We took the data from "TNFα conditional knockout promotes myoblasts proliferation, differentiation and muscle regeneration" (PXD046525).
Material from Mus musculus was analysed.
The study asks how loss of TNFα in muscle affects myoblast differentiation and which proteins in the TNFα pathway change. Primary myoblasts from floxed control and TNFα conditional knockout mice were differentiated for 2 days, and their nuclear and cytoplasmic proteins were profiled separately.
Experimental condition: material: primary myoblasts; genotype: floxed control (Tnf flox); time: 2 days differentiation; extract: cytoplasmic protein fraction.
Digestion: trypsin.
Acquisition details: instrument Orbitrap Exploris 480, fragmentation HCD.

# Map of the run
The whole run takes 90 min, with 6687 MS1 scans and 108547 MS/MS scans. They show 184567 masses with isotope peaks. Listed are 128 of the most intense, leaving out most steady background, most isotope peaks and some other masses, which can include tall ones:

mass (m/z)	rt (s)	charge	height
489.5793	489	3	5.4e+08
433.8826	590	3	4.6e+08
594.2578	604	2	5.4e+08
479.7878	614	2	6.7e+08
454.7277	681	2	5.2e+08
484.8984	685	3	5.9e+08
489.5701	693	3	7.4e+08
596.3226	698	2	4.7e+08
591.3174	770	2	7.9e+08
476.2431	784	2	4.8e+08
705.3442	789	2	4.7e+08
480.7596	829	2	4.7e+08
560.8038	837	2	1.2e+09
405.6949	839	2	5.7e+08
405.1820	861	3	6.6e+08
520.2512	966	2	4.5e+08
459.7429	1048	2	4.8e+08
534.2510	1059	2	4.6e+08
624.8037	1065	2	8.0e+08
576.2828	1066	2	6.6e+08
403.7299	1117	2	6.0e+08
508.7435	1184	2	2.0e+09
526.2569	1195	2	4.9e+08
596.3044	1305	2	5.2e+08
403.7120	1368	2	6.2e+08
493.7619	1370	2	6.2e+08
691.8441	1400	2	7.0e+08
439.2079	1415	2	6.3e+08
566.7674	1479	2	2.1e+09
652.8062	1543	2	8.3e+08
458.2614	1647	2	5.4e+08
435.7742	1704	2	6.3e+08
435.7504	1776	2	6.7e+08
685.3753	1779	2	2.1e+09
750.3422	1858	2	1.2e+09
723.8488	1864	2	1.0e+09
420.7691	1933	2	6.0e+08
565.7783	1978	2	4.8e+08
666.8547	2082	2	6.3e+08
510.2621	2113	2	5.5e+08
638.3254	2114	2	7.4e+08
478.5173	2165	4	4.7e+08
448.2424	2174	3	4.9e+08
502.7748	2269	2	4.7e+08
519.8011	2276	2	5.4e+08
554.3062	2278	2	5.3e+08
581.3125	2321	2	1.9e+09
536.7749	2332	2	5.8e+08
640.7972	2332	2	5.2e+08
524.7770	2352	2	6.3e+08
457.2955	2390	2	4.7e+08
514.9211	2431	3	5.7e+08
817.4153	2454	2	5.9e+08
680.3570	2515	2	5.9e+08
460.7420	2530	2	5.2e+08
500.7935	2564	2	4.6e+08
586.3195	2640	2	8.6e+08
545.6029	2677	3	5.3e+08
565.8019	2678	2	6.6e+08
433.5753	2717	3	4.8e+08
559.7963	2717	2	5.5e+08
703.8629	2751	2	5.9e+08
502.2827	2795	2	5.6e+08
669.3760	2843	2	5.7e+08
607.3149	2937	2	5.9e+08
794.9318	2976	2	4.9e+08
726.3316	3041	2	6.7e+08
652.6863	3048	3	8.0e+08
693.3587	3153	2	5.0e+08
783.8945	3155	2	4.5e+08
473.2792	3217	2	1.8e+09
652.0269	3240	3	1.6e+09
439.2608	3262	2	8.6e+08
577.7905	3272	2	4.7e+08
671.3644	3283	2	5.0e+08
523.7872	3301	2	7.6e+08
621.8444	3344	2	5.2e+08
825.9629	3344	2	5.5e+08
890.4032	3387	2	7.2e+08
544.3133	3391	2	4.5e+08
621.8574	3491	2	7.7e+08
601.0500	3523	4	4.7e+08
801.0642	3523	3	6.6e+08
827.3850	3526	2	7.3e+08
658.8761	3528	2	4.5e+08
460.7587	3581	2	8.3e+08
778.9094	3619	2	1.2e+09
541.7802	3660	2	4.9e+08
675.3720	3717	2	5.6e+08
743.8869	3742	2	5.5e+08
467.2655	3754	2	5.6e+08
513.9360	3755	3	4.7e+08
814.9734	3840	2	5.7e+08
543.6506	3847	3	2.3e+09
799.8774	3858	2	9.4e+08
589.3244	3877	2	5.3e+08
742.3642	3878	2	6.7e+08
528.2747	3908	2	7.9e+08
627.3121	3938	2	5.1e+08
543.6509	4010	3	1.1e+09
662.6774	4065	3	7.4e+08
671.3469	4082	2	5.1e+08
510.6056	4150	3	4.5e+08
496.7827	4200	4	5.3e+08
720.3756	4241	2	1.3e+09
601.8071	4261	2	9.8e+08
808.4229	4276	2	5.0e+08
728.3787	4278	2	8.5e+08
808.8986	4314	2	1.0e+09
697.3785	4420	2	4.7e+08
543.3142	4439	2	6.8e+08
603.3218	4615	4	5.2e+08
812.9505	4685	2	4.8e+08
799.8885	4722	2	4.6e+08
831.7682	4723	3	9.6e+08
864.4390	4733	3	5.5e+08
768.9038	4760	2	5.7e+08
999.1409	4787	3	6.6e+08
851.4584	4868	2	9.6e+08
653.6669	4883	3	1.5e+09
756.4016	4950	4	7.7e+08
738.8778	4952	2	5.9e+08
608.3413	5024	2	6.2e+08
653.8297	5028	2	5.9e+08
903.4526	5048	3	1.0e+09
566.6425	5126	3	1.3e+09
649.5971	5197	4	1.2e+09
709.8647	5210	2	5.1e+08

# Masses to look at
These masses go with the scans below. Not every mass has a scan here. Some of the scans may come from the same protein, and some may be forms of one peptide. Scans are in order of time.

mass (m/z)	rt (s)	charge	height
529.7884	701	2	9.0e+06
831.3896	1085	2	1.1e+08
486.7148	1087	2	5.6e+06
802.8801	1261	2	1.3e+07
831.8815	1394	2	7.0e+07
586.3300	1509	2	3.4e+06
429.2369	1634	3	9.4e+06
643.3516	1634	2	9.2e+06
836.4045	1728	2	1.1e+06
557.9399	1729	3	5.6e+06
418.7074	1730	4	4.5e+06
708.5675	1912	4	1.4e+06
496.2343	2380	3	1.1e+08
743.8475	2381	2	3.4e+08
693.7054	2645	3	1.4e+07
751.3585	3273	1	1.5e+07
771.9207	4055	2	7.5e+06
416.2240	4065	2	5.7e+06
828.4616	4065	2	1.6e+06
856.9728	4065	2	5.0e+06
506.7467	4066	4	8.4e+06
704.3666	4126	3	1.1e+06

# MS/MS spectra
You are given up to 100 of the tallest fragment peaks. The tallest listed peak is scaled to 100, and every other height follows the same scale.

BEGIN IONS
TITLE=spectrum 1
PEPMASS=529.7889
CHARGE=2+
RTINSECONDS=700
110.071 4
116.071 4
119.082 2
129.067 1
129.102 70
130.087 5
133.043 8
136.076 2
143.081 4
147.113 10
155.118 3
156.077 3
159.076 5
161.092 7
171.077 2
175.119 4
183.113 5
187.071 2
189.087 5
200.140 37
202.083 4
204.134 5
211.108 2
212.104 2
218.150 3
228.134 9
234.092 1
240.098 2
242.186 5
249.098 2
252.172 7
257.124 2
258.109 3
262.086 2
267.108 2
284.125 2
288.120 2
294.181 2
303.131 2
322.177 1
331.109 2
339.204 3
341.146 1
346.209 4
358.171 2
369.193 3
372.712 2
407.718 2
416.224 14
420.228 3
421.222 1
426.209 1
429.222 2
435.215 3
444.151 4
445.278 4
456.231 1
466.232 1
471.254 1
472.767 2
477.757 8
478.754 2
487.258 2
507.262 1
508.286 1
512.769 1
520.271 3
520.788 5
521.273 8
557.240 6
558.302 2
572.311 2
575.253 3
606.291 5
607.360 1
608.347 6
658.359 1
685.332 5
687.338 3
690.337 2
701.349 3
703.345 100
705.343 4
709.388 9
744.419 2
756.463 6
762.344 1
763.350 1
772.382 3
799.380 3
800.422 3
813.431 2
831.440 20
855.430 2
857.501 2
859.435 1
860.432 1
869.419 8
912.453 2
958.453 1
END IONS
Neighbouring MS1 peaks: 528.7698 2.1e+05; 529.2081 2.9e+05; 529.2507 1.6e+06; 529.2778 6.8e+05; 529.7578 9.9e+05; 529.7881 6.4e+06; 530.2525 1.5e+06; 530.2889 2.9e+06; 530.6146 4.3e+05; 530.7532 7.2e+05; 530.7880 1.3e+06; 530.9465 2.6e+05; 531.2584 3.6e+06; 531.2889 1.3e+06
Annotation:
147.113: y1
420.228: y3
606.291: y5
703.345: y6
831.440: y7
416.224: y7++
472.767: y8++
228.134: b2
799.380: b7
912.453: b8
129.102: y1-H2O
130.087: y1-NH3
242.186: y2-H2O
685.332: y6-H2O
813.431: y7-H2O
211.108: b2-NH3
339.204: b3-NH3
200.140: a2
521.273: p-NH3++
159.076: int. GE-CO
187.071: int. GE
284.125: int. PGE
557.240: int. PGEC[Carbamidomethyl]L
133.043: C(cam) immonium
Suggested sequence: NLKPGEC[Carbamidomethyl]LK [high]
Source protein: Galectin-1 (Lgals1, P16045)

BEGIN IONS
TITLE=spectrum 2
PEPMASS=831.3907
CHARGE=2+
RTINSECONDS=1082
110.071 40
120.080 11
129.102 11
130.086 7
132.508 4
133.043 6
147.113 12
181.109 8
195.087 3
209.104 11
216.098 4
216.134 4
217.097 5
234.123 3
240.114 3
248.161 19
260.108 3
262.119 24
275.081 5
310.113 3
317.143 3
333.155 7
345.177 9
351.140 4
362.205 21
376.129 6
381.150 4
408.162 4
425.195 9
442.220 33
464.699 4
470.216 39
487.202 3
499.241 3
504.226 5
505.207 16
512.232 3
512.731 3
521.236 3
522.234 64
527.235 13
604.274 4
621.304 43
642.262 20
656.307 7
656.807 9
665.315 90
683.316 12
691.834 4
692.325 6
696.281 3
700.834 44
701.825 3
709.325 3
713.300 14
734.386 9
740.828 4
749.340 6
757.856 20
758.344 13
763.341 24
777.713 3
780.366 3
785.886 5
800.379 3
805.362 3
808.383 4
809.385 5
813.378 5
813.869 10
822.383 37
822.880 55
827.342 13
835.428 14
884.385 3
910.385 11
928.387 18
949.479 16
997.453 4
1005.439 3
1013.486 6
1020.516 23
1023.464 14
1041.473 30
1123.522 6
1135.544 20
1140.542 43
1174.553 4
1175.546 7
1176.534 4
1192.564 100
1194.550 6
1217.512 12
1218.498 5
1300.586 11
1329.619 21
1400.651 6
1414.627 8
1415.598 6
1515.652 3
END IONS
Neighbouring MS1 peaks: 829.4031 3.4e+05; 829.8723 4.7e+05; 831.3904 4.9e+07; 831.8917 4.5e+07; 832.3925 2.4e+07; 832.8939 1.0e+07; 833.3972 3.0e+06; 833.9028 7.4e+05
Annotation:
147.113: y1
248.161: y2
362.205: y3
522.234: y4
621.304: y5
734.386: y6
835.428: y7
949.479: y8
1020.516: y9
1135.544: y10
1192.564: y11
1329.619: y12
665.315: y12++
1400.651: y13
700.834: y13++
757.856: y14++
262.119: b2
333.155: b3
470.216: b4
527.235: b5
642.262: b6
713.300: b7
827.342: b8
928.387: b9
464.699: b9++
1041.473: b10
521.236: b10++
1140.542: b11
1300.586: b12
1414.627: b13
1515.652: b14
758.344: b14++
129.102: y1-H2O
130.086: y1-NH3
345.177: y3-NH3
504.226: y4-H2O
505.207: y4-NH3
604.274: y5-NH3
1174.553: y11-H2O
1175.546: y11-NH3
656.307: y12-H2O++
656.807: y12-NH3++
691.834: y13-H2O++
692.325: y13-NH3++
696.281: b7-NH3
910.385: b9-H2O
1023.464: b10-H2O
512.232: b10-H2O++
512.731: b10-NH3++
1123.522: b11-NH3
749.340: b14-H2O++
234.123: a2
442.220: a4
499.241: a5
1013.486: a10
822.383: p-H2O++
822.880: p-NH3++
181.109: int. AH-CO
195.087: int. HG
209.104: int. AH
216.098: int. NT
260.108: int. VC[Carbamidomethyl]
275.081: int. C[Carbamidomethyl]N
310.113: int. HGD
376.129: int. C[Carbamidomethyl]NT
381.150: int. AHGD
110.071: H immonium
120.080: F immonium
133.043: C(cam) immonium
Suggested sequence: FNAHGDANTIVC[Carbamidomethyl]NTK [high]
Source protein: Galectin-1 (Lgals1, P16045)

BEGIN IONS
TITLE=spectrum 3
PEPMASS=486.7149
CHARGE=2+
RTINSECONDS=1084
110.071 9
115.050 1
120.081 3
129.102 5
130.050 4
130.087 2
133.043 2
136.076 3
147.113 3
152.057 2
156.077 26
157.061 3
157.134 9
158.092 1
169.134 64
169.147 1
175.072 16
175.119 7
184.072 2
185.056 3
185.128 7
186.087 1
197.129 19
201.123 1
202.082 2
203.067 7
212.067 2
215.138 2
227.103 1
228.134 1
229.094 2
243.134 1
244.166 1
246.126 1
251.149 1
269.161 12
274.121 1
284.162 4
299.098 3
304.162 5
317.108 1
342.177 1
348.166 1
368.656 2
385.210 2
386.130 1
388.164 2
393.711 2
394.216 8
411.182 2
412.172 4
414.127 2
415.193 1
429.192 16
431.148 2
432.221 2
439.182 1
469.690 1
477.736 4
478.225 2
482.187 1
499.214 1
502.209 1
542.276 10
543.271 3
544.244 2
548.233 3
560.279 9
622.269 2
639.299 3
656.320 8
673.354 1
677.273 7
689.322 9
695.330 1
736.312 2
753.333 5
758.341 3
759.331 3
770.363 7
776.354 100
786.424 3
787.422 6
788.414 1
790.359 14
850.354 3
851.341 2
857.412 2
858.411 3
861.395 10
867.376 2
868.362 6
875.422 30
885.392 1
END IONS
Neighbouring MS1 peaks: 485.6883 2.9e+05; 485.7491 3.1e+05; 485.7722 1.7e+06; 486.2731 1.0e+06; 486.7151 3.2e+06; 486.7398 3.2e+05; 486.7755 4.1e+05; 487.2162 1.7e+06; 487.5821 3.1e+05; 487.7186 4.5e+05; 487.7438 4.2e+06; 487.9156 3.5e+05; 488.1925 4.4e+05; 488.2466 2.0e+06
Annotation:
156.077: y1
269.161: y2
429.192: y3
542.276: y4
656.320: y5
770.363: y6
203.067: b2
317.108: b3
431.148: b4
251.149: y2-H2O
411.182: y3-H2O
639.299: y5-NH3
753.333: y6-NH3
185.056: b2-H2O
299.098: b3-H2O
414.127: b4-NH3
175.072: a2
342.177: int. NNL
388.164: int. NLC[Carbamidomethyl]
502.209: int. NNLC[Carbamidomethyl]
110.071: H immonium
133.043: C(cam) immonium
Suggested sequence: DSNNLC[Carbamidomethyl]LH [high]
Source protein: Galectin-1 (Lgals1, P16045)

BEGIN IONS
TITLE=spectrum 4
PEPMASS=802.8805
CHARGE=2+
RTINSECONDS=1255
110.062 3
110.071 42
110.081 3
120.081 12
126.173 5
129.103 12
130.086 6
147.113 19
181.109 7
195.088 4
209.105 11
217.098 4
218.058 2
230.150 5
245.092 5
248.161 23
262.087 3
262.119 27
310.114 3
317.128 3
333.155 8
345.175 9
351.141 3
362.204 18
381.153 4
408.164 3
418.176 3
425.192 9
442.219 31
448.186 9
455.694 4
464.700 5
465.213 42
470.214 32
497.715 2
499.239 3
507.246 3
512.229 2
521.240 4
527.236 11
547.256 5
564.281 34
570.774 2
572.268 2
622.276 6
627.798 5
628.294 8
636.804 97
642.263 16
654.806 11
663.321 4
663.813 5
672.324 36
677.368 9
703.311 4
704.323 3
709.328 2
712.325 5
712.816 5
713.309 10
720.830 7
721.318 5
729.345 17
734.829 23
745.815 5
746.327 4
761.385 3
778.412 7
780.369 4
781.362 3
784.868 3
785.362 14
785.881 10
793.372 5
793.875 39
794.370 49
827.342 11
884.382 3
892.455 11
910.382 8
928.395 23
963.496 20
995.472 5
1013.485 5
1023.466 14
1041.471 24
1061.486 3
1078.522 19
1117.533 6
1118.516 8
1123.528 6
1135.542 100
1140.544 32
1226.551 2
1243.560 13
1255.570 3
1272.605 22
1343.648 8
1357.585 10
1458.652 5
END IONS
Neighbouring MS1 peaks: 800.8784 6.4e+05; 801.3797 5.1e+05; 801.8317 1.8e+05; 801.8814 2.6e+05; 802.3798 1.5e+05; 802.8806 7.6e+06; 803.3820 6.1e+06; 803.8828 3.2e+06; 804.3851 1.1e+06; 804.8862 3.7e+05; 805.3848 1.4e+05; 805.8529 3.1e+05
Compared with scan 2, the neutral mass is about 57.02 Da lighter. The peaks in common include that scan's b9, b9++, b10, b10++, b11, y1, y2 and y3. Moved by the same mass: scan 2's b12 to 1243.560, b13 to 1357.585, b14 to 1458.652, y4 to 465.213, y5 to 564.281.
Annotation:
147.113: y1
248.161: y2
362.204: y3
465.213: y4
564.281: y5
677.368: y6
778.412: y7
892.455: y8
963.496: y9
1078.522: y10
1135.542: y11
1272.605: y12
636.804: y12++
1343.648: y13
672.324: y13++
729.345: y14++
262.119: b2
333.155: b3
470.214: b4
527.236: b5
642.263: b6
713.309: b7
827.342: b8
928.395: b9
464.700: b9++
1041.471: b10
521.240: b10++
1140.544: b11
570.774: b11++
1243.560: b12
622.276: b12++
1357.585: b13
1458.652: b14
129.103: y1-H2O
130.086: y1-NH3
230.150: y2-H2O
345.175: y3-NH3
448.186: y4-NH3
547.256: y5-NH3
761.385: y7-NH3
1061.486: y10-NH3
1117.533: y11-H2O
1118.516: y11-NH3
1255.570: y12-NH3
627.798: y12-H2O++
628.294: y12-NH3++
663.321: y13-H2O++
663.813: y13-NH3++
245.092: b2-NH3
910.382: b9-H2O
455.694: b9-H2O++
1023.466: b10-H2O
512.229: b10-H2O++
1123.528: b11-NH3
720.830: b14-H2O++
721.318: b14-NH3++
442.219: a4
499.239: a5
1013.485: a10
793.875: p-H2O++
794.370: p-NH3++
181.109: int. AH-CO
195.088: int. HG
209.105: int. AH
218.058: int. CN
310.114: int. HGD
317.128: int. VCN
381.153: int. AHGD
418.176: int. VCNT
110.071: H immonium
120.081: F immonium
Suggested sequence: FNAHGDANTIVCNTK [high]
Source protein: Galectin-1 (Lgals1, P16045)

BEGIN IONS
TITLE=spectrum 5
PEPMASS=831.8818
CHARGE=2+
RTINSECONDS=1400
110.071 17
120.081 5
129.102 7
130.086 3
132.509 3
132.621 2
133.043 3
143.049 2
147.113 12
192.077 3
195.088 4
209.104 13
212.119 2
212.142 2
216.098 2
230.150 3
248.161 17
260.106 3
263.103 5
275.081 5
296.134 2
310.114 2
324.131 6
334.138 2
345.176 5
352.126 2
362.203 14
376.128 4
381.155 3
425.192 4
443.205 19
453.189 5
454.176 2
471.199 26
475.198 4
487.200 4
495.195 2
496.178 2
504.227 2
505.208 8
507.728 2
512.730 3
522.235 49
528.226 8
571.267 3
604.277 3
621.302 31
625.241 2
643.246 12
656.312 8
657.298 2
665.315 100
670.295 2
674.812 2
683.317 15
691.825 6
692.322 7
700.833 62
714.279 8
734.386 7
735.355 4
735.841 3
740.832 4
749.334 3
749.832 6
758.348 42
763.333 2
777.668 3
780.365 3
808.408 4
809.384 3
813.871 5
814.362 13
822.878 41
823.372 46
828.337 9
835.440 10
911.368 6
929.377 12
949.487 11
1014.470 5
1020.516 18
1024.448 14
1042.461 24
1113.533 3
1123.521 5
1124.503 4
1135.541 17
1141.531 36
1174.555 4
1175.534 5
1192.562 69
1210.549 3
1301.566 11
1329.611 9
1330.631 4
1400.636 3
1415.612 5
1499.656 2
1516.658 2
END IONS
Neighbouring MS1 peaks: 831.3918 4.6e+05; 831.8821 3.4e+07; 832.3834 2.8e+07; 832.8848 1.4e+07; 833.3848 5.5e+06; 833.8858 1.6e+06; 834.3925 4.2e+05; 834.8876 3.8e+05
Compared with scan 2, this peptide measures about 0.98 Da heavier. Recurring here: that scan's y7, y8, y9, y10, y11, y12, y12++ and y13++. Shifted by that mass: scan 2's b2 to 263.103, b3 to 334.138, b4 to 471.199, b5 to 528.226, b6 to 643.246.
Annotation:
147.113: y1
248.161: y2
362.203: y3
522.235: y4
621.302: y5
734.386: y6
835.440: y7
949.487: y8
1020.516: y9
1135.541: y10
1192.562: y11
1329.611: y12
665.315: y12++
700.833: y13++
758.348: y14++
263.103: b2
334.138: b3
471.199: b4
528.226: b5
643.246: b6
714.279: b7
828.337: b8
929.377: b9
1042.461: b10
1141.531: b11
571.267: b11++
1301.566: b12
1415.612: b13
1516.658: b14
129.102: y1-H2O
130.086: y1-NH3
230.150: y2-H2O
345.176: y3-NH3
504.227: y4-H2O
505.208: y4-NH3
604.277: y5-NH3
1174.555: y11-H2O
1175.534: y11-NH3
656.312: y12-H2O++
691.825: y13-H2O++
692.322: y13-NH3++
749.334: y14-H2O++
453.189: b4-H2O
454.176: b4-NH3
625.241: b6-H2O
911.368: b9-H2O
1024.448: b10-H2O
512.730: b10-H2O++
1123.521: b11-H2O
1124.503: b11-NH3
443.205: a4
1014.470: a10
1113.533: a11
822.878: p-H2O++
823.372: p-NH3++
195.088: int. HG
209.104: int. AH
216.098: int. NT
260.106: int. VC[Carbamidomethyl]
275.081: int. C[Carbamidomethyl]N
310.114: int. HGD
324.131: int. N[Deamidated]AH
376.128: int. C[Carbamidomethyl]NT
381.155: int. N[Deamidated]AHG
475.198: int. VC[Carbamidomethyl]NT
110.071: H immonium
120.081: F immonium
133.043: C(cam) immonium
Suggested sequence: FN[Deamidated]AHGDANTIVC[Carbamidomethyl]NTK [high]
Source protein: Galectin-1 (Lgals1, P16045)

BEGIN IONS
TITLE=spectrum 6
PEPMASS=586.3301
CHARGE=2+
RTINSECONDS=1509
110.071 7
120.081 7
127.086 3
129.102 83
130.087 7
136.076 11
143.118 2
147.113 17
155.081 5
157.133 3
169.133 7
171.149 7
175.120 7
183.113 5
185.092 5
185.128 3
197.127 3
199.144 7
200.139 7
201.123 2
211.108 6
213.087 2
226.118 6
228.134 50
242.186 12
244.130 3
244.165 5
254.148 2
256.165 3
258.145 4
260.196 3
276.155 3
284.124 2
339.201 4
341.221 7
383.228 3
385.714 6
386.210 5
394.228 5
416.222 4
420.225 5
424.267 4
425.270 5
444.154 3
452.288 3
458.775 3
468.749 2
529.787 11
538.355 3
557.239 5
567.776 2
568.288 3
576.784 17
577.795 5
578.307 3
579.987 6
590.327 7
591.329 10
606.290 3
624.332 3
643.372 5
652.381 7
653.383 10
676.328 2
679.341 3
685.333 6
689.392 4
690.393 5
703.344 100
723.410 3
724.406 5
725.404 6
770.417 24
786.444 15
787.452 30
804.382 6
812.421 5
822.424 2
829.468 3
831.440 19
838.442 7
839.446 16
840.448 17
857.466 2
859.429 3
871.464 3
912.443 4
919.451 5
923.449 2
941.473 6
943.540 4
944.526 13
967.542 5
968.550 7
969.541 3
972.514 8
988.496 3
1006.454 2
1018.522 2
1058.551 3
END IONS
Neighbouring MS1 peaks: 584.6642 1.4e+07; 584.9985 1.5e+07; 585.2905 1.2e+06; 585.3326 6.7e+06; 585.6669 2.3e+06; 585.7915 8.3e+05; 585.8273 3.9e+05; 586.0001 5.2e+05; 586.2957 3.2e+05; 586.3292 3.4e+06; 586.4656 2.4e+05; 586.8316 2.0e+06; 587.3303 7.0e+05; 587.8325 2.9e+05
Relative to scan 1, the neutral mass is about 113.08 Da heavier. Shared peaks include scan 1's y1, y3, y5, y6, y7 and y7++. Shifted by that mass: scan 1's b2 to 341.221 (b3 here).
Annotation:
147.113: y1
260.196: y2
420.225: y3
606.290: y5
703.344: y6
831.440: y7
416.222: y7++
944.526: y8
529.787: y9++
228.134: b2
341.221: b3
129.102: y1-H2O
130.087: y1-NH3
242.186: y2-H2O
685.333: y6-H2O
211.108: b2-NH3
452.288: b4-NH3
200.139: a2
284.124: int. PGE
444.154: int. PGEC[Carbamidomethyl]
557.239: int. PGEC[Carbamidomethyl]L
Suggested sequence: LNLKPGEC[Carbamidomethyl]LK [high]
Source protein: Galectin-1 (Lgals1, P16045)

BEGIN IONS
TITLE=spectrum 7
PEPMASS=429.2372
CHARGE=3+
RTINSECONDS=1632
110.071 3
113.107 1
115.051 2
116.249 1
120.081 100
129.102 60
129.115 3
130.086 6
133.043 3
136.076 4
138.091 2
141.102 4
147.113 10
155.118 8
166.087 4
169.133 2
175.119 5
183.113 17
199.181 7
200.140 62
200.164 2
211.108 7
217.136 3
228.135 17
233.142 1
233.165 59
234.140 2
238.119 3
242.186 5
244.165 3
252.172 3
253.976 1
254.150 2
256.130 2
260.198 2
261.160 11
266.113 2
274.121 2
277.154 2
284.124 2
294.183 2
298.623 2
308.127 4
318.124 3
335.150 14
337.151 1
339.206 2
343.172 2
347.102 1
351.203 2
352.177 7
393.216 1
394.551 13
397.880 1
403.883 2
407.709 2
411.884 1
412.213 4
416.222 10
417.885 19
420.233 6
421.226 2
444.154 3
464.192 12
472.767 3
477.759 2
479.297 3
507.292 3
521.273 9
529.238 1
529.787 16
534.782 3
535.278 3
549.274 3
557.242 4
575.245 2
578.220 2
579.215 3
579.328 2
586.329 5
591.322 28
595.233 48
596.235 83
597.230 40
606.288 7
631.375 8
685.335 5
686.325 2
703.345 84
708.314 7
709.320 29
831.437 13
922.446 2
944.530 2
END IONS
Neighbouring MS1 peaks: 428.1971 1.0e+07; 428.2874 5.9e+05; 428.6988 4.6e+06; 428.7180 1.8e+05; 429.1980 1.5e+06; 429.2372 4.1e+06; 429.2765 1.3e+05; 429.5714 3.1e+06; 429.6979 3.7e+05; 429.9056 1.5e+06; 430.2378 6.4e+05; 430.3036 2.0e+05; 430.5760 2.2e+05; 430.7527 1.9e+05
Compared with scan 6, this peptide measures about 114.04 Da heavier. Recurring here: that scan's y2, y3, y5, y6, y7, y7++, y8 and y9++.
Annotation:
147.113: y1
260.198: y2
420.233: y3
549.274: y4
606.288: y5
703.345: y6
352.177: y6++
831.437: y7
416.222: y7++
944.530: y8
472.767: y8++
529.787: y9++
586.329: y10++
228.135: b2
129.102: y1-H2O
130.086: y1-NH3
242.186: y2-H2O
685.335: y6-H2O
686.325: y6-NH3
343.172: y6-H2O++
407.709: y7-NH3++
521.273: y9-NH3++
211.108: b2-NH3
200.140: a2
266.113: int. PGE-H2O
284.124: int. PGE
347.102: int. GEC[Carbamidomethyl]
444.154: int. PGEC[Carbamidomethyl]
557.242: int. PGEC[Carbamidomethyl]L
133.043: C(cam) immonium
Suggested sequence: NLNLKPGEC[Carbamidomethyl]LK [high]
Source protein: Galectin-1 (Lgals1, P16045)

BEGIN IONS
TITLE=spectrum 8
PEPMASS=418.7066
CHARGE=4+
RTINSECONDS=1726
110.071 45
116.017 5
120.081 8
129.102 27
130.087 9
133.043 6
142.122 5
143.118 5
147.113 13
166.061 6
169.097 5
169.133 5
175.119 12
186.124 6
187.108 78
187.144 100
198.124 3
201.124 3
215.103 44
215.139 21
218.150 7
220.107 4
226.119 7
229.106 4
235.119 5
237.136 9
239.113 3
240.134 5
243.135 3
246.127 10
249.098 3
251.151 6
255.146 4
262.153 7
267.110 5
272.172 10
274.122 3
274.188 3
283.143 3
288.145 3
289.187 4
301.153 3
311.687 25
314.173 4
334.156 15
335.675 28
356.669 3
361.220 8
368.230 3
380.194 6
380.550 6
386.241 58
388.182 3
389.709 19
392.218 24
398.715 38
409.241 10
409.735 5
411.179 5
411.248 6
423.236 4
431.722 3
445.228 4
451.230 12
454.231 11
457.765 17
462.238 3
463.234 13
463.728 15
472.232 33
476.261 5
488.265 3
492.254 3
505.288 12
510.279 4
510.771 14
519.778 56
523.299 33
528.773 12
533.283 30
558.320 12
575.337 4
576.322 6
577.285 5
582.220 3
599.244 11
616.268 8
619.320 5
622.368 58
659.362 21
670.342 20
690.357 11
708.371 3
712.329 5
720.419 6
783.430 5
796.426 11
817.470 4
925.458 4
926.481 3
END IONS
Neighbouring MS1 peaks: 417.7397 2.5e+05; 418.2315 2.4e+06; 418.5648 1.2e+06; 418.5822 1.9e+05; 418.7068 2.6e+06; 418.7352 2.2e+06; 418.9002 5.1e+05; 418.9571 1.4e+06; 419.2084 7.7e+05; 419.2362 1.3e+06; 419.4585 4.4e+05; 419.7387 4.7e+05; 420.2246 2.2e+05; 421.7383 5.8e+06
Annotation:
175.119: y1
272.172: y2
533.283: y4
670.342: y5
335.675: y5++
783.430: y6
392.218: y6++
472.232: y7++
528.773: y8++
186.124: b2
301.153: b3
388.182: b4
616.268: b6
255.146: y2-NH3
577.285: y9-NH3++
169.097: b2-NH3
283.143: b3-H2O
599.244: b6-NH3
712.329: b7-NH3
356.669: b7-NH3++
411.179: int. C[Carbamidomethyl]LH
110.071: H immonium
120.081: F immonium
133.043: C(cam) immonium
Suggested sequence: GKDSNNLC[Carbamidomethyl]LHFNPR [high]
Source protein: Galectin-1 (Lgals1, P16045)

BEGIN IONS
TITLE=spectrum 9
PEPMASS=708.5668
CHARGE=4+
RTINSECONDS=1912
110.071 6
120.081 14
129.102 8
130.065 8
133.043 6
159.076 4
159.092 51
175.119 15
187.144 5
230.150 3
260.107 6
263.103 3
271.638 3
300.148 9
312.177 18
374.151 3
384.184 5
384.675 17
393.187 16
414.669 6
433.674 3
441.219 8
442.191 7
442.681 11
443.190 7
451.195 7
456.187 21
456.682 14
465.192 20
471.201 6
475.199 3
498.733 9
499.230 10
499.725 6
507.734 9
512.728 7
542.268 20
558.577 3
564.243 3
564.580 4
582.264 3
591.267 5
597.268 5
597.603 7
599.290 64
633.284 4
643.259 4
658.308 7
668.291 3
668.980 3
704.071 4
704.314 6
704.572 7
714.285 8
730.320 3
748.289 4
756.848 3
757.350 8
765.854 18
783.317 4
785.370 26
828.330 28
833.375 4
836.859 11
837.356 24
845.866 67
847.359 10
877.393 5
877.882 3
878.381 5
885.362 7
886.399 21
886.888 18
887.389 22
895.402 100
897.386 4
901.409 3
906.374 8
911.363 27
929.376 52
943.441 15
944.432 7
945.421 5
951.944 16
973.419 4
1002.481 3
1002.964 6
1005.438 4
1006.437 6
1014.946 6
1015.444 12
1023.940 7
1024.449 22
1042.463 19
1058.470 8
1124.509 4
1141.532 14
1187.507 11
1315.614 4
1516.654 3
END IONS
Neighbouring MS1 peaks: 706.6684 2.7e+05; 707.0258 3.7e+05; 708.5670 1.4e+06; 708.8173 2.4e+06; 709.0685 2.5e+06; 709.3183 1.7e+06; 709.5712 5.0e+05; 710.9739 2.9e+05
Against scan 5, the neutral mass is about 1168.49 Da heavier. Recurring here: that scan's b2, b4, b7, b8, b9, b10, b11 and b14. Moved by the same mass: that scan's y1 to 1315.614 (y11 here).
Annotation:
175.119: y1
312.177: y2
441.219: y3
542.268: y4
271.638: y4++
599.290: y5
300.148: y5++
785.370: y6
393.187: y6++
943.441: y8
1058.470: y9
1187.507: y10
1315.614: y11
658.308: y11++
765.854: y13++
845.866: y14++
564.243: y14+++
895.402: y15++
597.268: y15+++
951.944: y16++
1002.481: y17++
833.375: y22+++
263.103: b2
471.201: b4
714.285: b7
828.330: b8
414.669: b8++
929.376: b9
465.192: b9++
1042.463: b10
1141.532: b11
1516.654: b14
887.389: b16++
973.419: b18++
1023.940: b19++
582.264: y5-NH3
384.184: y6-H2O++
384.675: y6-NH3++
756.848: y13-H2O++
836.859: y14-H2O++
837.356: y14-NH3++
886.888: y15-NH3++
911.363: b9-H2O
456.187: b9-H2O++
456.682: b9-NH3++
1024.449: b10-H2O
512.728: b10-H2O++
1124.509: b11-NH3
878.381: b16-H2O++
1014.946: b19-H2O++
1015.444: b19-NH3++
704.071: p-H2O++++
704.314: p-NH3++++
159.076: int. GT
230.150: int. TK
260.107: int. VC[Carbamidomethyl]
374.151: int. VC[Carbamidomethyl]N
475.199: int. VC[Carbamidomethyl]NT
110.071: H immonium
120.081: F immonium
133.043: C(cam) immonium
159.092: W immonium
564.580: y14+++ 13C
597.603: y15+++ 13C
Suggested sequence: FN[Deamidated]AHGDANTIVC[Carbamidomethyl]NTKEDGTWGTEHR [high]
Source protein: Galectin-1 (Lgals1, P16045)

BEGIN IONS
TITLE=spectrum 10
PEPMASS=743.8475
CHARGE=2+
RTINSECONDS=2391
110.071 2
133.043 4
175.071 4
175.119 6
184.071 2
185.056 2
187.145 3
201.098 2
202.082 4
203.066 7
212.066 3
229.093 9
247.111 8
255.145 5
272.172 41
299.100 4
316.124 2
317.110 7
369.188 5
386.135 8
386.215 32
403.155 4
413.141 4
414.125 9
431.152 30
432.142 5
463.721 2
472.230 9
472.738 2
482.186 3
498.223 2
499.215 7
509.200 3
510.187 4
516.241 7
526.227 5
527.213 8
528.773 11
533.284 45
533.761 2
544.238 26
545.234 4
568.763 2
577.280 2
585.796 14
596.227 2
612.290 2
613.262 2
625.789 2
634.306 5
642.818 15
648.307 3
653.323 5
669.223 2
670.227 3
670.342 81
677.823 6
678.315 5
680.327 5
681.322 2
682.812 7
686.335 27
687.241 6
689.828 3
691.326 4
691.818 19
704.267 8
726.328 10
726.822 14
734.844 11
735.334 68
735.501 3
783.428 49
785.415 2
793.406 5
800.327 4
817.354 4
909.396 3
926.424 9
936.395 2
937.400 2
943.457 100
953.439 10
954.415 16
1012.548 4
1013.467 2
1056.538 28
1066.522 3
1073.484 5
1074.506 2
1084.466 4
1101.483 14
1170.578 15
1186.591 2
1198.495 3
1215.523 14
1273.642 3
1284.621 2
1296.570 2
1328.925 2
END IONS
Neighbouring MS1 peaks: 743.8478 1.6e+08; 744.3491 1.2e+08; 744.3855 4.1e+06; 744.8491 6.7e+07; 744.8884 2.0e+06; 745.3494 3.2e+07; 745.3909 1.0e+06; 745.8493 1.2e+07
Relative to scan 8, this peptide measures about 185.12 Da lighter. Recurring here: scan 8's y1, y2, y4, y5, y6, y7++ and y8++. Shifted by that mass: that scan's b4 to 203.066 (b2 here), b6 to 431.152 (b4 here).
Annotation:
175.119: y1
272.172: y2
386.215: y3
533.284: y4
670.342: y5
783.428: y6
943.457: y7
472.230: y7++
1056.538: y8
528.773: y8++
1170.578: y9
585.796: y9++
1284.621: y10
642.818: y10++
686.335: y11++
203.066: b2
317.110: b3
431.152: b4
544.238: b5
704.267: b6
817.354: b7
954.415: b8
1101.483: b9
1215.523: b10
255.145: y2-NH3
369.188: y3-NH3
653.323: y5-NH3
926.424: y7-NH3
463.721: y7-NH3++
577.280: y9-NH3++
634.306: y10-NH3++
677.823: y11-NH3++
185.056: b2-H2O
299.100: b3-H2O
413.141: b4-H2O
414.125: b4-NH3
526.227: b5-H2O
527.213: b5-NH3
687.241: b6-NH3
800.327: b7-NH3
936.395: b8-H2O
1198.495: b10-NH3
175.071: a2
403.155: a4
516.241: a5
1073.484: a9
734.844: p-H2O++
735.334: p-NH3++
184.071: int. SN-H2O
201.098: int. NN-CO
202.082: int. SN
229.093: int. NN
316.124: int. SNN
110.071: H immonium
133.043: C(cam) immonium
937.400: b8-H2O 13C
Suggested sequence: DSNNLC[Carbamidomethyl]LHFNPR [high]
Source protein: Galectin-1 (Lgals1, P16045)

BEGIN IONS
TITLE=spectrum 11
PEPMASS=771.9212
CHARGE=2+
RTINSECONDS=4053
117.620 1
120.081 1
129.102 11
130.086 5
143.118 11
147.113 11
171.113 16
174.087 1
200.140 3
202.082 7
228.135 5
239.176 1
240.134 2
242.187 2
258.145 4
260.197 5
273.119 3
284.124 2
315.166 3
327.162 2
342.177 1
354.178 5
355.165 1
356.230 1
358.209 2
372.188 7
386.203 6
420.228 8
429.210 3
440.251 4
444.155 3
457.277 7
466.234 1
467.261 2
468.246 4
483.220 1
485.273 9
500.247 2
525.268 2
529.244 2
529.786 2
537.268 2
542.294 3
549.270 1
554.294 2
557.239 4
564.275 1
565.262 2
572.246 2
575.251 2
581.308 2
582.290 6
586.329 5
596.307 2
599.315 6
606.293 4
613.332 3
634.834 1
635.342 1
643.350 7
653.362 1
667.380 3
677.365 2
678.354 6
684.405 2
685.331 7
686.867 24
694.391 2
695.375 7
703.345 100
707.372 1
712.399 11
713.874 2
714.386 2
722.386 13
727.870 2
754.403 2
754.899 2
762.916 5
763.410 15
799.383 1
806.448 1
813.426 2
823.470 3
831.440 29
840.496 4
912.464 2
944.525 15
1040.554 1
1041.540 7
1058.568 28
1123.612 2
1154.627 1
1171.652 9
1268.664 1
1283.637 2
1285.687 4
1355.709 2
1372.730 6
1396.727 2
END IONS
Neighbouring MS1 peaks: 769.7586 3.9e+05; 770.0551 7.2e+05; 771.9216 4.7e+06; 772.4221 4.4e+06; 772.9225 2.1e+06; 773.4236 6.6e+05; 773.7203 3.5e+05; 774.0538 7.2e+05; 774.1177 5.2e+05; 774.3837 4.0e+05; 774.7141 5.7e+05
Against scan 7, this peptide measures about 257.14 Da heavier. The peaks in common include scan 7's y3, y4, y5, y6, y7, y8, y9++ and y10++. Moved by the same mass: that scan's b2 to 485.273 (b5 here).
Annotation:
147.113: y1
260.197: y2
420.228: y3
549.270: y4
606.293: y5
703.345: y6
831.440: y7
944.525: y8
1058.568: y9
529.786: y9++
1171.652: y10
586.329: y10++
1285.687: y11
643.350: y11++
1372.730: y12
686.867: y12++
722.386: y13++
171.113: b2
258.145: b3
372.188: b4
485.273: b5
599.315: b6
712.399: b7
840.496: b8
1123.612: b11
1283.637: b12
1396.727: b13
129.102: y1-H2O
130.086: y1-NH3
242.187: y2-H2O
685.331: y6-H2O
813.426: y7-H2O
1040.554: y9-H2O
1041.540: y9-NH3
1154.627: y10-NH3
1268.664: y11-NH3
634.834: y11-NH3++
1355.709: y12-NH3
678.354: y12-NH3++
713.874: y13-NH3++
240.134: b3-H2O
354.178: b4-H2O
355.165: b4-NH3
467.261: b5-H2O
468.246: b5-NH3
581.308: b6-H2O
582.290: b6-NH3
694.391: b7-H2O
695.375: b7-NH3
823.470: b8-NH3
143.118: a2
457.277: a5
684.405: a7
762.916: p-H2O++
763.410: p-NH3++
174.087: int. SN-CO
200.140: int. NL-CO
202.082: int. SN
228.135: int. NL
273.119: int. ASN
284.124: int. PGE
315.166: int. SNL
342.177: int. NLN
356.230: int. NLK
386.203: int. ASNL
429.210: int. SNLN
444.155: int. PGEC[Carbamidomethyl]
557.239: int. PGEC[Carbamidomethyl]L
Suggested sequence: VASNLNLKPGEC[Carbamidomethyl]LK [high]
Source protein: Galectin-1 (Lgals1, P16045)

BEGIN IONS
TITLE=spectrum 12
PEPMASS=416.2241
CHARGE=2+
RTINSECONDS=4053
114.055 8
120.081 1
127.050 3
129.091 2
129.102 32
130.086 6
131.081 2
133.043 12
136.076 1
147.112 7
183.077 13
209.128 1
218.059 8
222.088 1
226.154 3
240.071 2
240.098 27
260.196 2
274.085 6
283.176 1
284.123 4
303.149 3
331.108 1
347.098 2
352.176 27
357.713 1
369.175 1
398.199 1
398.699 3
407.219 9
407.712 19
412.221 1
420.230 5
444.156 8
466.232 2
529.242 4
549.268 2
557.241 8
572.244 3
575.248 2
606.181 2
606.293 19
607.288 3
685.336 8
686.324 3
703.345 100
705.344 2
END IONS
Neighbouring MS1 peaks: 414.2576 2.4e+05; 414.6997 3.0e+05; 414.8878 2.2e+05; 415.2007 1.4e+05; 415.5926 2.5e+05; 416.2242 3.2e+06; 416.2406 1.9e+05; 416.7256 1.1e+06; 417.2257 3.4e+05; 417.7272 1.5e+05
Compared with scan 1, this peptide measures about 227.13 Da lighter. Recurring here: scan 1's y1, y3, y5 and y6. Moved by the same mass: scan 1's b7 to 572.244 (b5 here), b8 to 685.336 (b6 here).
Annotation:
147.112: y1
260.196: y2
420.230: y3
549.268: y4
606.293: y5
703.345: y6
352.176: y6++
226.154: b2
283.176: b3
412.221: b4
572.244: b5
685.336: b6
129.102: y1-H2O
130.086: y1-NH3
686.324: y6-NH3
209.128: b2-NH3
407.219: p-H2O++
407.712: p-NH3++
284.123: int. PGE
444.156: int. PGEC[Carbamidomethyl]
557.241: int. PGEC[Carbamidomethyl]L
133.043: C(cam) immonium
Suggested sequence: KPGEC[Carbamidomethyl]LK [high]
Source protein: Galectin-1 (Lgals1, P16045)

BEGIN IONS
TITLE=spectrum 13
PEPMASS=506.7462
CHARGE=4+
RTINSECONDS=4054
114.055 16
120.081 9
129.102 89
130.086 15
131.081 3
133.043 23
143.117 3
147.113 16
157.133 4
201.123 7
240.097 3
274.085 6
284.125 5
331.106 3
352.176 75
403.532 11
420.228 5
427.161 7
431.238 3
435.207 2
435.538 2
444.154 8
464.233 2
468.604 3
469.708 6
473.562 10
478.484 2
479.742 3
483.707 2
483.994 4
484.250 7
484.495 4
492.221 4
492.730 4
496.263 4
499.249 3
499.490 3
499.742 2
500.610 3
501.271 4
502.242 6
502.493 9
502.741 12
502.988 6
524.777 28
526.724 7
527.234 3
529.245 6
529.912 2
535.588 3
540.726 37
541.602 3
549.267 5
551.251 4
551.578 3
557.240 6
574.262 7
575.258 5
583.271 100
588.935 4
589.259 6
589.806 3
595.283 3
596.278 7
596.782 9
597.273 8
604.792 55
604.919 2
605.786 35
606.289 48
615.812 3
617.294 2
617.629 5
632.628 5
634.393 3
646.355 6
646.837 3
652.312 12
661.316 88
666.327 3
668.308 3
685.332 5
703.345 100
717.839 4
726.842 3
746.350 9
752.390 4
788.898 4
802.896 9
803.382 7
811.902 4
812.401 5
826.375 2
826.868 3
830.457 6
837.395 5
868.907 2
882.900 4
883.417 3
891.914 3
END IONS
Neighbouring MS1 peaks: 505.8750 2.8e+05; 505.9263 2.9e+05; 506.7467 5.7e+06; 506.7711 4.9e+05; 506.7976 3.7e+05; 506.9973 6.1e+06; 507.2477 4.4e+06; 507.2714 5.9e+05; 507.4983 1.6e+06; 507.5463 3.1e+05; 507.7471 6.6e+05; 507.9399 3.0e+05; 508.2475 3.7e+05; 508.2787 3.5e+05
Against scan 11, this peptide measures about 481.13 Da heavier. Shared peaks include that scan's y1, y3, y4, y5 and y6.
Annotation:
147.113: y1
420.228: y3
549.267: y4
606.289: y5
703.345: y6
352.176: y6++
726.842: y12++
811.902: y14++
541.602: y14+++
661.316: b12++
882.900: b16++
129.102: y1-H2O
130.086: y1-NH3
589.259: y5-NH3
685.332: y6-H2O
717.839: y12-H2O++
802.896: y14-H2O++
803.382: y14-NH3++
652.312: b12-H2O++
502.242: p-H2O++++
502.493: p-NH3++++
284.125: int. PGE
444.154: int. PGEC[Carbamidomethyl]
557.240: int. PGEC[Carbamidomethyl]L
133.043: C(cam) immonium
502.741: p-NH3++++ 13C
502.988: p-NH3++++ 13C2
812.401: y14++ 13C
Suggested sequence: AC[Carbamidomethyl]GLVAS[Phospho]NLNLKPGEC[Carbamidomethyl]LK [medium]
Source protein: Galectin-1 (Lgals1, P16045), if the peptide is right

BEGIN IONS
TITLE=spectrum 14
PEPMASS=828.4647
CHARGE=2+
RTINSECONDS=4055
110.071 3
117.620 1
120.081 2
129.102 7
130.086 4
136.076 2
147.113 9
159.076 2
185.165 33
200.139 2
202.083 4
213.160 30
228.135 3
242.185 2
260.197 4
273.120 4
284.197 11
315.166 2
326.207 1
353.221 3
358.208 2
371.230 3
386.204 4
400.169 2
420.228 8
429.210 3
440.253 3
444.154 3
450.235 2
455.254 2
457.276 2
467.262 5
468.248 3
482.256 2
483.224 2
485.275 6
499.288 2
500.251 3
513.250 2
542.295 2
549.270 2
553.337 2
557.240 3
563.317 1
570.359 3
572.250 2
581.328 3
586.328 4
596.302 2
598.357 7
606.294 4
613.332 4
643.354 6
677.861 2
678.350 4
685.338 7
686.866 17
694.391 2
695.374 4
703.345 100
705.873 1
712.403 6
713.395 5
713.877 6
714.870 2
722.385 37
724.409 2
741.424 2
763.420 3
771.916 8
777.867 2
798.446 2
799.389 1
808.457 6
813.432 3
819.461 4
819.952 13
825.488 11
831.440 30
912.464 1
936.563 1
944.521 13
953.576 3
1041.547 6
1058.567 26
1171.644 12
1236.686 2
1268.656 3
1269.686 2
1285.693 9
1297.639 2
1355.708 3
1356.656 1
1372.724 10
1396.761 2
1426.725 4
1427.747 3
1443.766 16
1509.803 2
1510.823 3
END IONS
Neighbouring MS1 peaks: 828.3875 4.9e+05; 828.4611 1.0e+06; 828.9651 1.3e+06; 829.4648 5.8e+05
Compared with scan 11, the neutral mass is about 113.09 Da heavier. The peaks in common include that scan's y9, y10, y10++, y11, y11++, y12, y12++ and y13++. Moved by the same mass: scan 11's b2 to 284.197 (b3 here), b3 to 371.230 (b4 here), b4 to 485.275 (b5 here), b5 to 598.357 (b6 here), b6 to 712.403 (b7 here).
Annotation:
147.113: y1
260.197: y2
420.228: y3
549.270: y4
606.294: y5
703.345: y6
831.440: y7
944.521: y8
1058.567: y9
1171.644: y10
586.328: y10++
1285.693: y11
643.354: y11++
1372.724: y12
686.866: y12++
1443.766: y13
722.385: y13++
771.916: y14++
213.160: b2
284.197: b3
371.230: b4
485.275: b5
598.357: b6
712.403: b7
825.488: b8
953.576: b9
1236.686: b12
1509.803: b14
129.102: y1-H2O
130.086: y1-NH3
242.185: y2-H2O
685.338: y6-H2O
813.432: y7-H2O
1041.547: y9-NH3
1268.656: y11-NH3
1355.708: y12-NH3
677.861: y12-H2O++
678.350: y12-NH3++
1426.725: y13-NH3
713.877: y13-NH3++
353.221: b4-H2O
467.262: b5-H2O
468.248: b5-NH3
581.328: b6-NH3
694.391: b7-H2O
695.374: b7-NH3
808.457: b8-NH3
185.165: a2
457.276: a5
570.359: a6
819.461: p-H2O++
819.952: p-NH3++
159.076: int. AS
200.139: int. NL-CO
202.083: int. SN
228.135: int. NL
273.120: int. ASN
315.166: int. SNL
386.204: int. ASNL
429.210: int. SNLN
444.154: int. PGEC[Carbamidomethyl]
557.240: int. PGEC[Carbamidomethyl]L
Suggested sequence: LVASNLNLKPGEC[Carbamidomethyl]LK [high]
Source protein: Galectin-1 (Lgals1, P16045)

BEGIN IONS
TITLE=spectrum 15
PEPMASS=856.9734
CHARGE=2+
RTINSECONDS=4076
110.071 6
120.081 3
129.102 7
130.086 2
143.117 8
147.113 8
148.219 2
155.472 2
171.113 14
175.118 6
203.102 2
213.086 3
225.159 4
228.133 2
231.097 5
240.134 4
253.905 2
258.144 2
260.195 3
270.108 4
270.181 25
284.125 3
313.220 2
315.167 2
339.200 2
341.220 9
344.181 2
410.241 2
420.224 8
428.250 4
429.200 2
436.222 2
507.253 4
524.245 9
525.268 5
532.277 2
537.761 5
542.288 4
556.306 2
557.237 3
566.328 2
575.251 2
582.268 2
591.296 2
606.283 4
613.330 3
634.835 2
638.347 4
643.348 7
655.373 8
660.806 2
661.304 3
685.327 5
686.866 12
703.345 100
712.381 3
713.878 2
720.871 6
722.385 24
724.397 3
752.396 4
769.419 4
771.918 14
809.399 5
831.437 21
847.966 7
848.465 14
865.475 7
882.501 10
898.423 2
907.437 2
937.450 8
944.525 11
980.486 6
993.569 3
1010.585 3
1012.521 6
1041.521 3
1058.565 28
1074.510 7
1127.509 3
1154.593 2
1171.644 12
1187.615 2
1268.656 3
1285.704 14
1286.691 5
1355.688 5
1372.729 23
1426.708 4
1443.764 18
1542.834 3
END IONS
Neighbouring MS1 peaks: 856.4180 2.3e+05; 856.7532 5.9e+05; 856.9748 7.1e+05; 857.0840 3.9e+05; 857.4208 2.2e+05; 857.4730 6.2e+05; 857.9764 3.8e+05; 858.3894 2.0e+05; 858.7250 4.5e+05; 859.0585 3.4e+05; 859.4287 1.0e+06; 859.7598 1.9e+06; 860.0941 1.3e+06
Against scan 14, this peptide measures about 57.02 Da heavier. The two peak together, so the shorter may have broken off the longer in the ion source. The peaks in common include that scan's y10, y11, y11++, y12, y12++, y13, y13++ and y14++. Shifted by that mass: that scan's b2 to 270.181 (b3 here), b3 to 341.220 (b4 here), b4 to 428.250 (b5 here), b5 to 542.288 (b6 here), b6 to 655.373 (b7 here).
Annotation:
147.113: y1
260.195: y2
420.224: y3
606.283: y5
703.345: y6
831.437: y7
944.525: y8
1058.565: y9
1171.644: y10
1285.704: y11
643.348: y11++
1372.729: y12
686.866: y12++
1443.764: y13
722.385: y13++
1542.834: y14
771.918: y14++
171.113: b2
270.181: b3
341.220: b4
428.250: b5
542.288: b6
655.373: b7
769.419: b8
882.501: b9
1010.585: b10
129.102: y1-H2O
130.086: y1-NH3
685.327: y6-H2O
1041.521: y9-NH3
1268.656: y11-NH3
634.835: y11-NH3++
1355.688: y12-NH3
713.878: y13-NH3++
410.241: b5-H2O
525.268: b6-NH3
638.347: b7-NH3
752.396: b8-NH3
865.475: b9-NH3
993.569: b10-NH3
143.117: a2
847.966: p-H2O++
848.465: p-NH3++
228.133: int. NL
240.134: int. VAS-H2O
258.144: int. VAS
284.125: int. PGE
315.167: int. SNL
557.237: int. PGEC[Carbamidomethyl]L
Suggested sequence: GLVASNLNLKPGEC[Carbamidomethyl]LK [high]
Source protein: Galectin-1 (Lgals1, P16045)

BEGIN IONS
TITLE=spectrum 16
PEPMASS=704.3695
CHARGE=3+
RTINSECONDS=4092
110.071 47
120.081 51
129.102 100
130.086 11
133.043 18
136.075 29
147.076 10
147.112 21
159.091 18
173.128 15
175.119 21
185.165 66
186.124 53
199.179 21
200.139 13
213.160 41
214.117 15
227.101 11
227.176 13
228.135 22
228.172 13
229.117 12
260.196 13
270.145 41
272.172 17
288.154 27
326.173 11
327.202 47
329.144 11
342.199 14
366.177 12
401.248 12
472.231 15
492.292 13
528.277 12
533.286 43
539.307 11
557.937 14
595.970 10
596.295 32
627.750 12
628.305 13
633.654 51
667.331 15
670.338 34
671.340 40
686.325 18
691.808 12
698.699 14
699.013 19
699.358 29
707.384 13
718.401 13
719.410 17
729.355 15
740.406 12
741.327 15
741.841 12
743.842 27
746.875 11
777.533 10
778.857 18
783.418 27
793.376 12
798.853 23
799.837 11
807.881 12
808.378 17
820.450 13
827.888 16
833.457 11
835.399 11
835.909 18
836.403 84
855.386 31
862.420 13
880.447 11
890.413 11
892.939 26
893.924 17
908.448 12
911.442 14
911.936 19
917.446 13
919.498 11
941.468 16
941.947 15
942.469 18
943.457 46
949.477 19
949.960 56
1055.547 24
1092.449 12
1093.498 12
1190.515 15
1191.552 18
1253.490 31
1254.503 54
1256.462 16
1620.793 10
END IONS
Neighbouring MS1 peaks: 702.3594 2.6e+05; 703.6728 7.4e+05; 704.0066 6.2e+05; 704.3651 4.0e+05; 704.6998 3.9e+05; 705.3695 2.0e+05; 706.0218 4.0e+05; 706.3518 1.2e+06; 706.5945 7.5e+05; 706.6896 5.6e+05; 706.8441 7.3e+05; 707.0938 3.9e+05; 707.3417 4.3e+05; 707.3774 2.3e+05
Against scan 8, the neutral mass is about 439.29 Da heavier. Shared peaks include scan 8's y1, y2, y4, y5, y6 and y7++. Shifted by that mass: that scan's b6 to 1055.547 (b10 here).
Annotation:
175.119: y1
272.172: y2
533.286: y4
670.338: y5
783.418: y6
943.457: y7
472.231: y7++
686.325: y11++
743.842: y12++
807.881: y13++
836.403: y14++
892.939: y15++
949.960: y16++
671.340: y17+++
213.160: b2
327.202: b3
1055.547: b10
528.277: b10++
827.888: y14-NH3++
941.468: y16-NH3++
911.442: b16-H2O++
911.936: b16-NH3++
185.165: a2
698.699: p-NH3+++
110.071: H immonium
120.081: F immonium
133.043: C(cam) immonium
808.378: y13++ 13C
Suggested sequence: VLNLGKDSNNLC[Carbamidomethyl]LHFNPR [high]
Source protein: Galectin-1 (Lgals1, P16045)

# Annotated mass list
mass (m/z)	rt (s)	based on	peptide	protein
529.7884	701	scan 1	NLKPGEC[Carbamidomethyl]LK	Lgals1
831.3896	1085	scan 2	FNAHGDANTIVC[Carbamidomethyl]NTK	Lgals1
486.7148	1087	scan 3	DSNNLC[Carbamidomethyl]LH	Lgals1
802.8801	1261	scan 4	FNAHGDANTIVCNTK	Lgals1
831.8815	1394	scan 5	FN[Deamidated]AHGDANTIVC[Carbamidomethyl]NTK	Lgals1
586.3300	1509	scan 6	LNLKPGEC[Carbamidomethyl]LK	Lgals1
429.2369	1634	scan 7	NLNLKPGEC[Carbamidomethyl]LK	Lgals1
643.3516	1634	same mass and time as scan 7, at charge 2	NLNLKPGEC[Carbamidomethyl]LK	Lgals1
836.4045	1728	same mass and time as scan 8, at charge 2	GKDSNNLC[Carbamidomethyl]LHFNPR	Lgals1
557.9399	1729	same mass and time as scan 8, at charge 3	GKDSNNLC[Carbamidomethyl]LHFNPR	Lgals1
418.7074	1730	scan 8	GKDSNNLC[Carbamidomethyl]LHFNPR	Lgals1
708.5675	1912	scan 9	FN[Deamidated]AHGDANTIVC[Carbamidomethyl]NTKEDGTWGTEHR	Lgals1
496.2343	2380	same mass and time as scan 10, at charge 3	DSNNLC[Carbamidomethyl]LHFNPR	Lgals1
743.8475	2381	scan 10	DSNNLC[Carbamidomethyl]LHFNPR	Lgals1
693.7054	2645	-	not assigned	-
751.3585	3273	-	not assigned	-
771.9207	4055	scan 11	VASNLNLKPGEC[Carbamidomethyl]LK	Lgals1
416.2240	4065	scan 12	KPGEC[Carbamidomethyl]LK	Lgals1
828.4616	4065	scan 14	LVASNLNLKPGEC[Carbamidomethyl]LK	Lgals1
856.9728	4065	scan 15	GLVASNLNLKPGEC[Carbamidomethyl]LK	Lgals1
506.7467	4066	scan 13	AC[Carbamidomethyl]GLVAS[Phospho]NLNLKPGEC[Carbamidomethyl]LK (uncertain)	Lgals1, if the peptide is right
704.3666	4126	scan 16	VLNLGKDSNNLC[Carbamidomethyl]LHFNPR	Lgals1

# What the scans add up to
- Scans 1, 2, 3, 4, 5, 6, 7, 8, 9, 10, 11, 12, 14, 15 and 16: 13 peptides of Galectin-1 (Lgals1, P16045). These scans cover residues 4-19 and 32-74 of its 135 residues. Scan 13 may belong here too.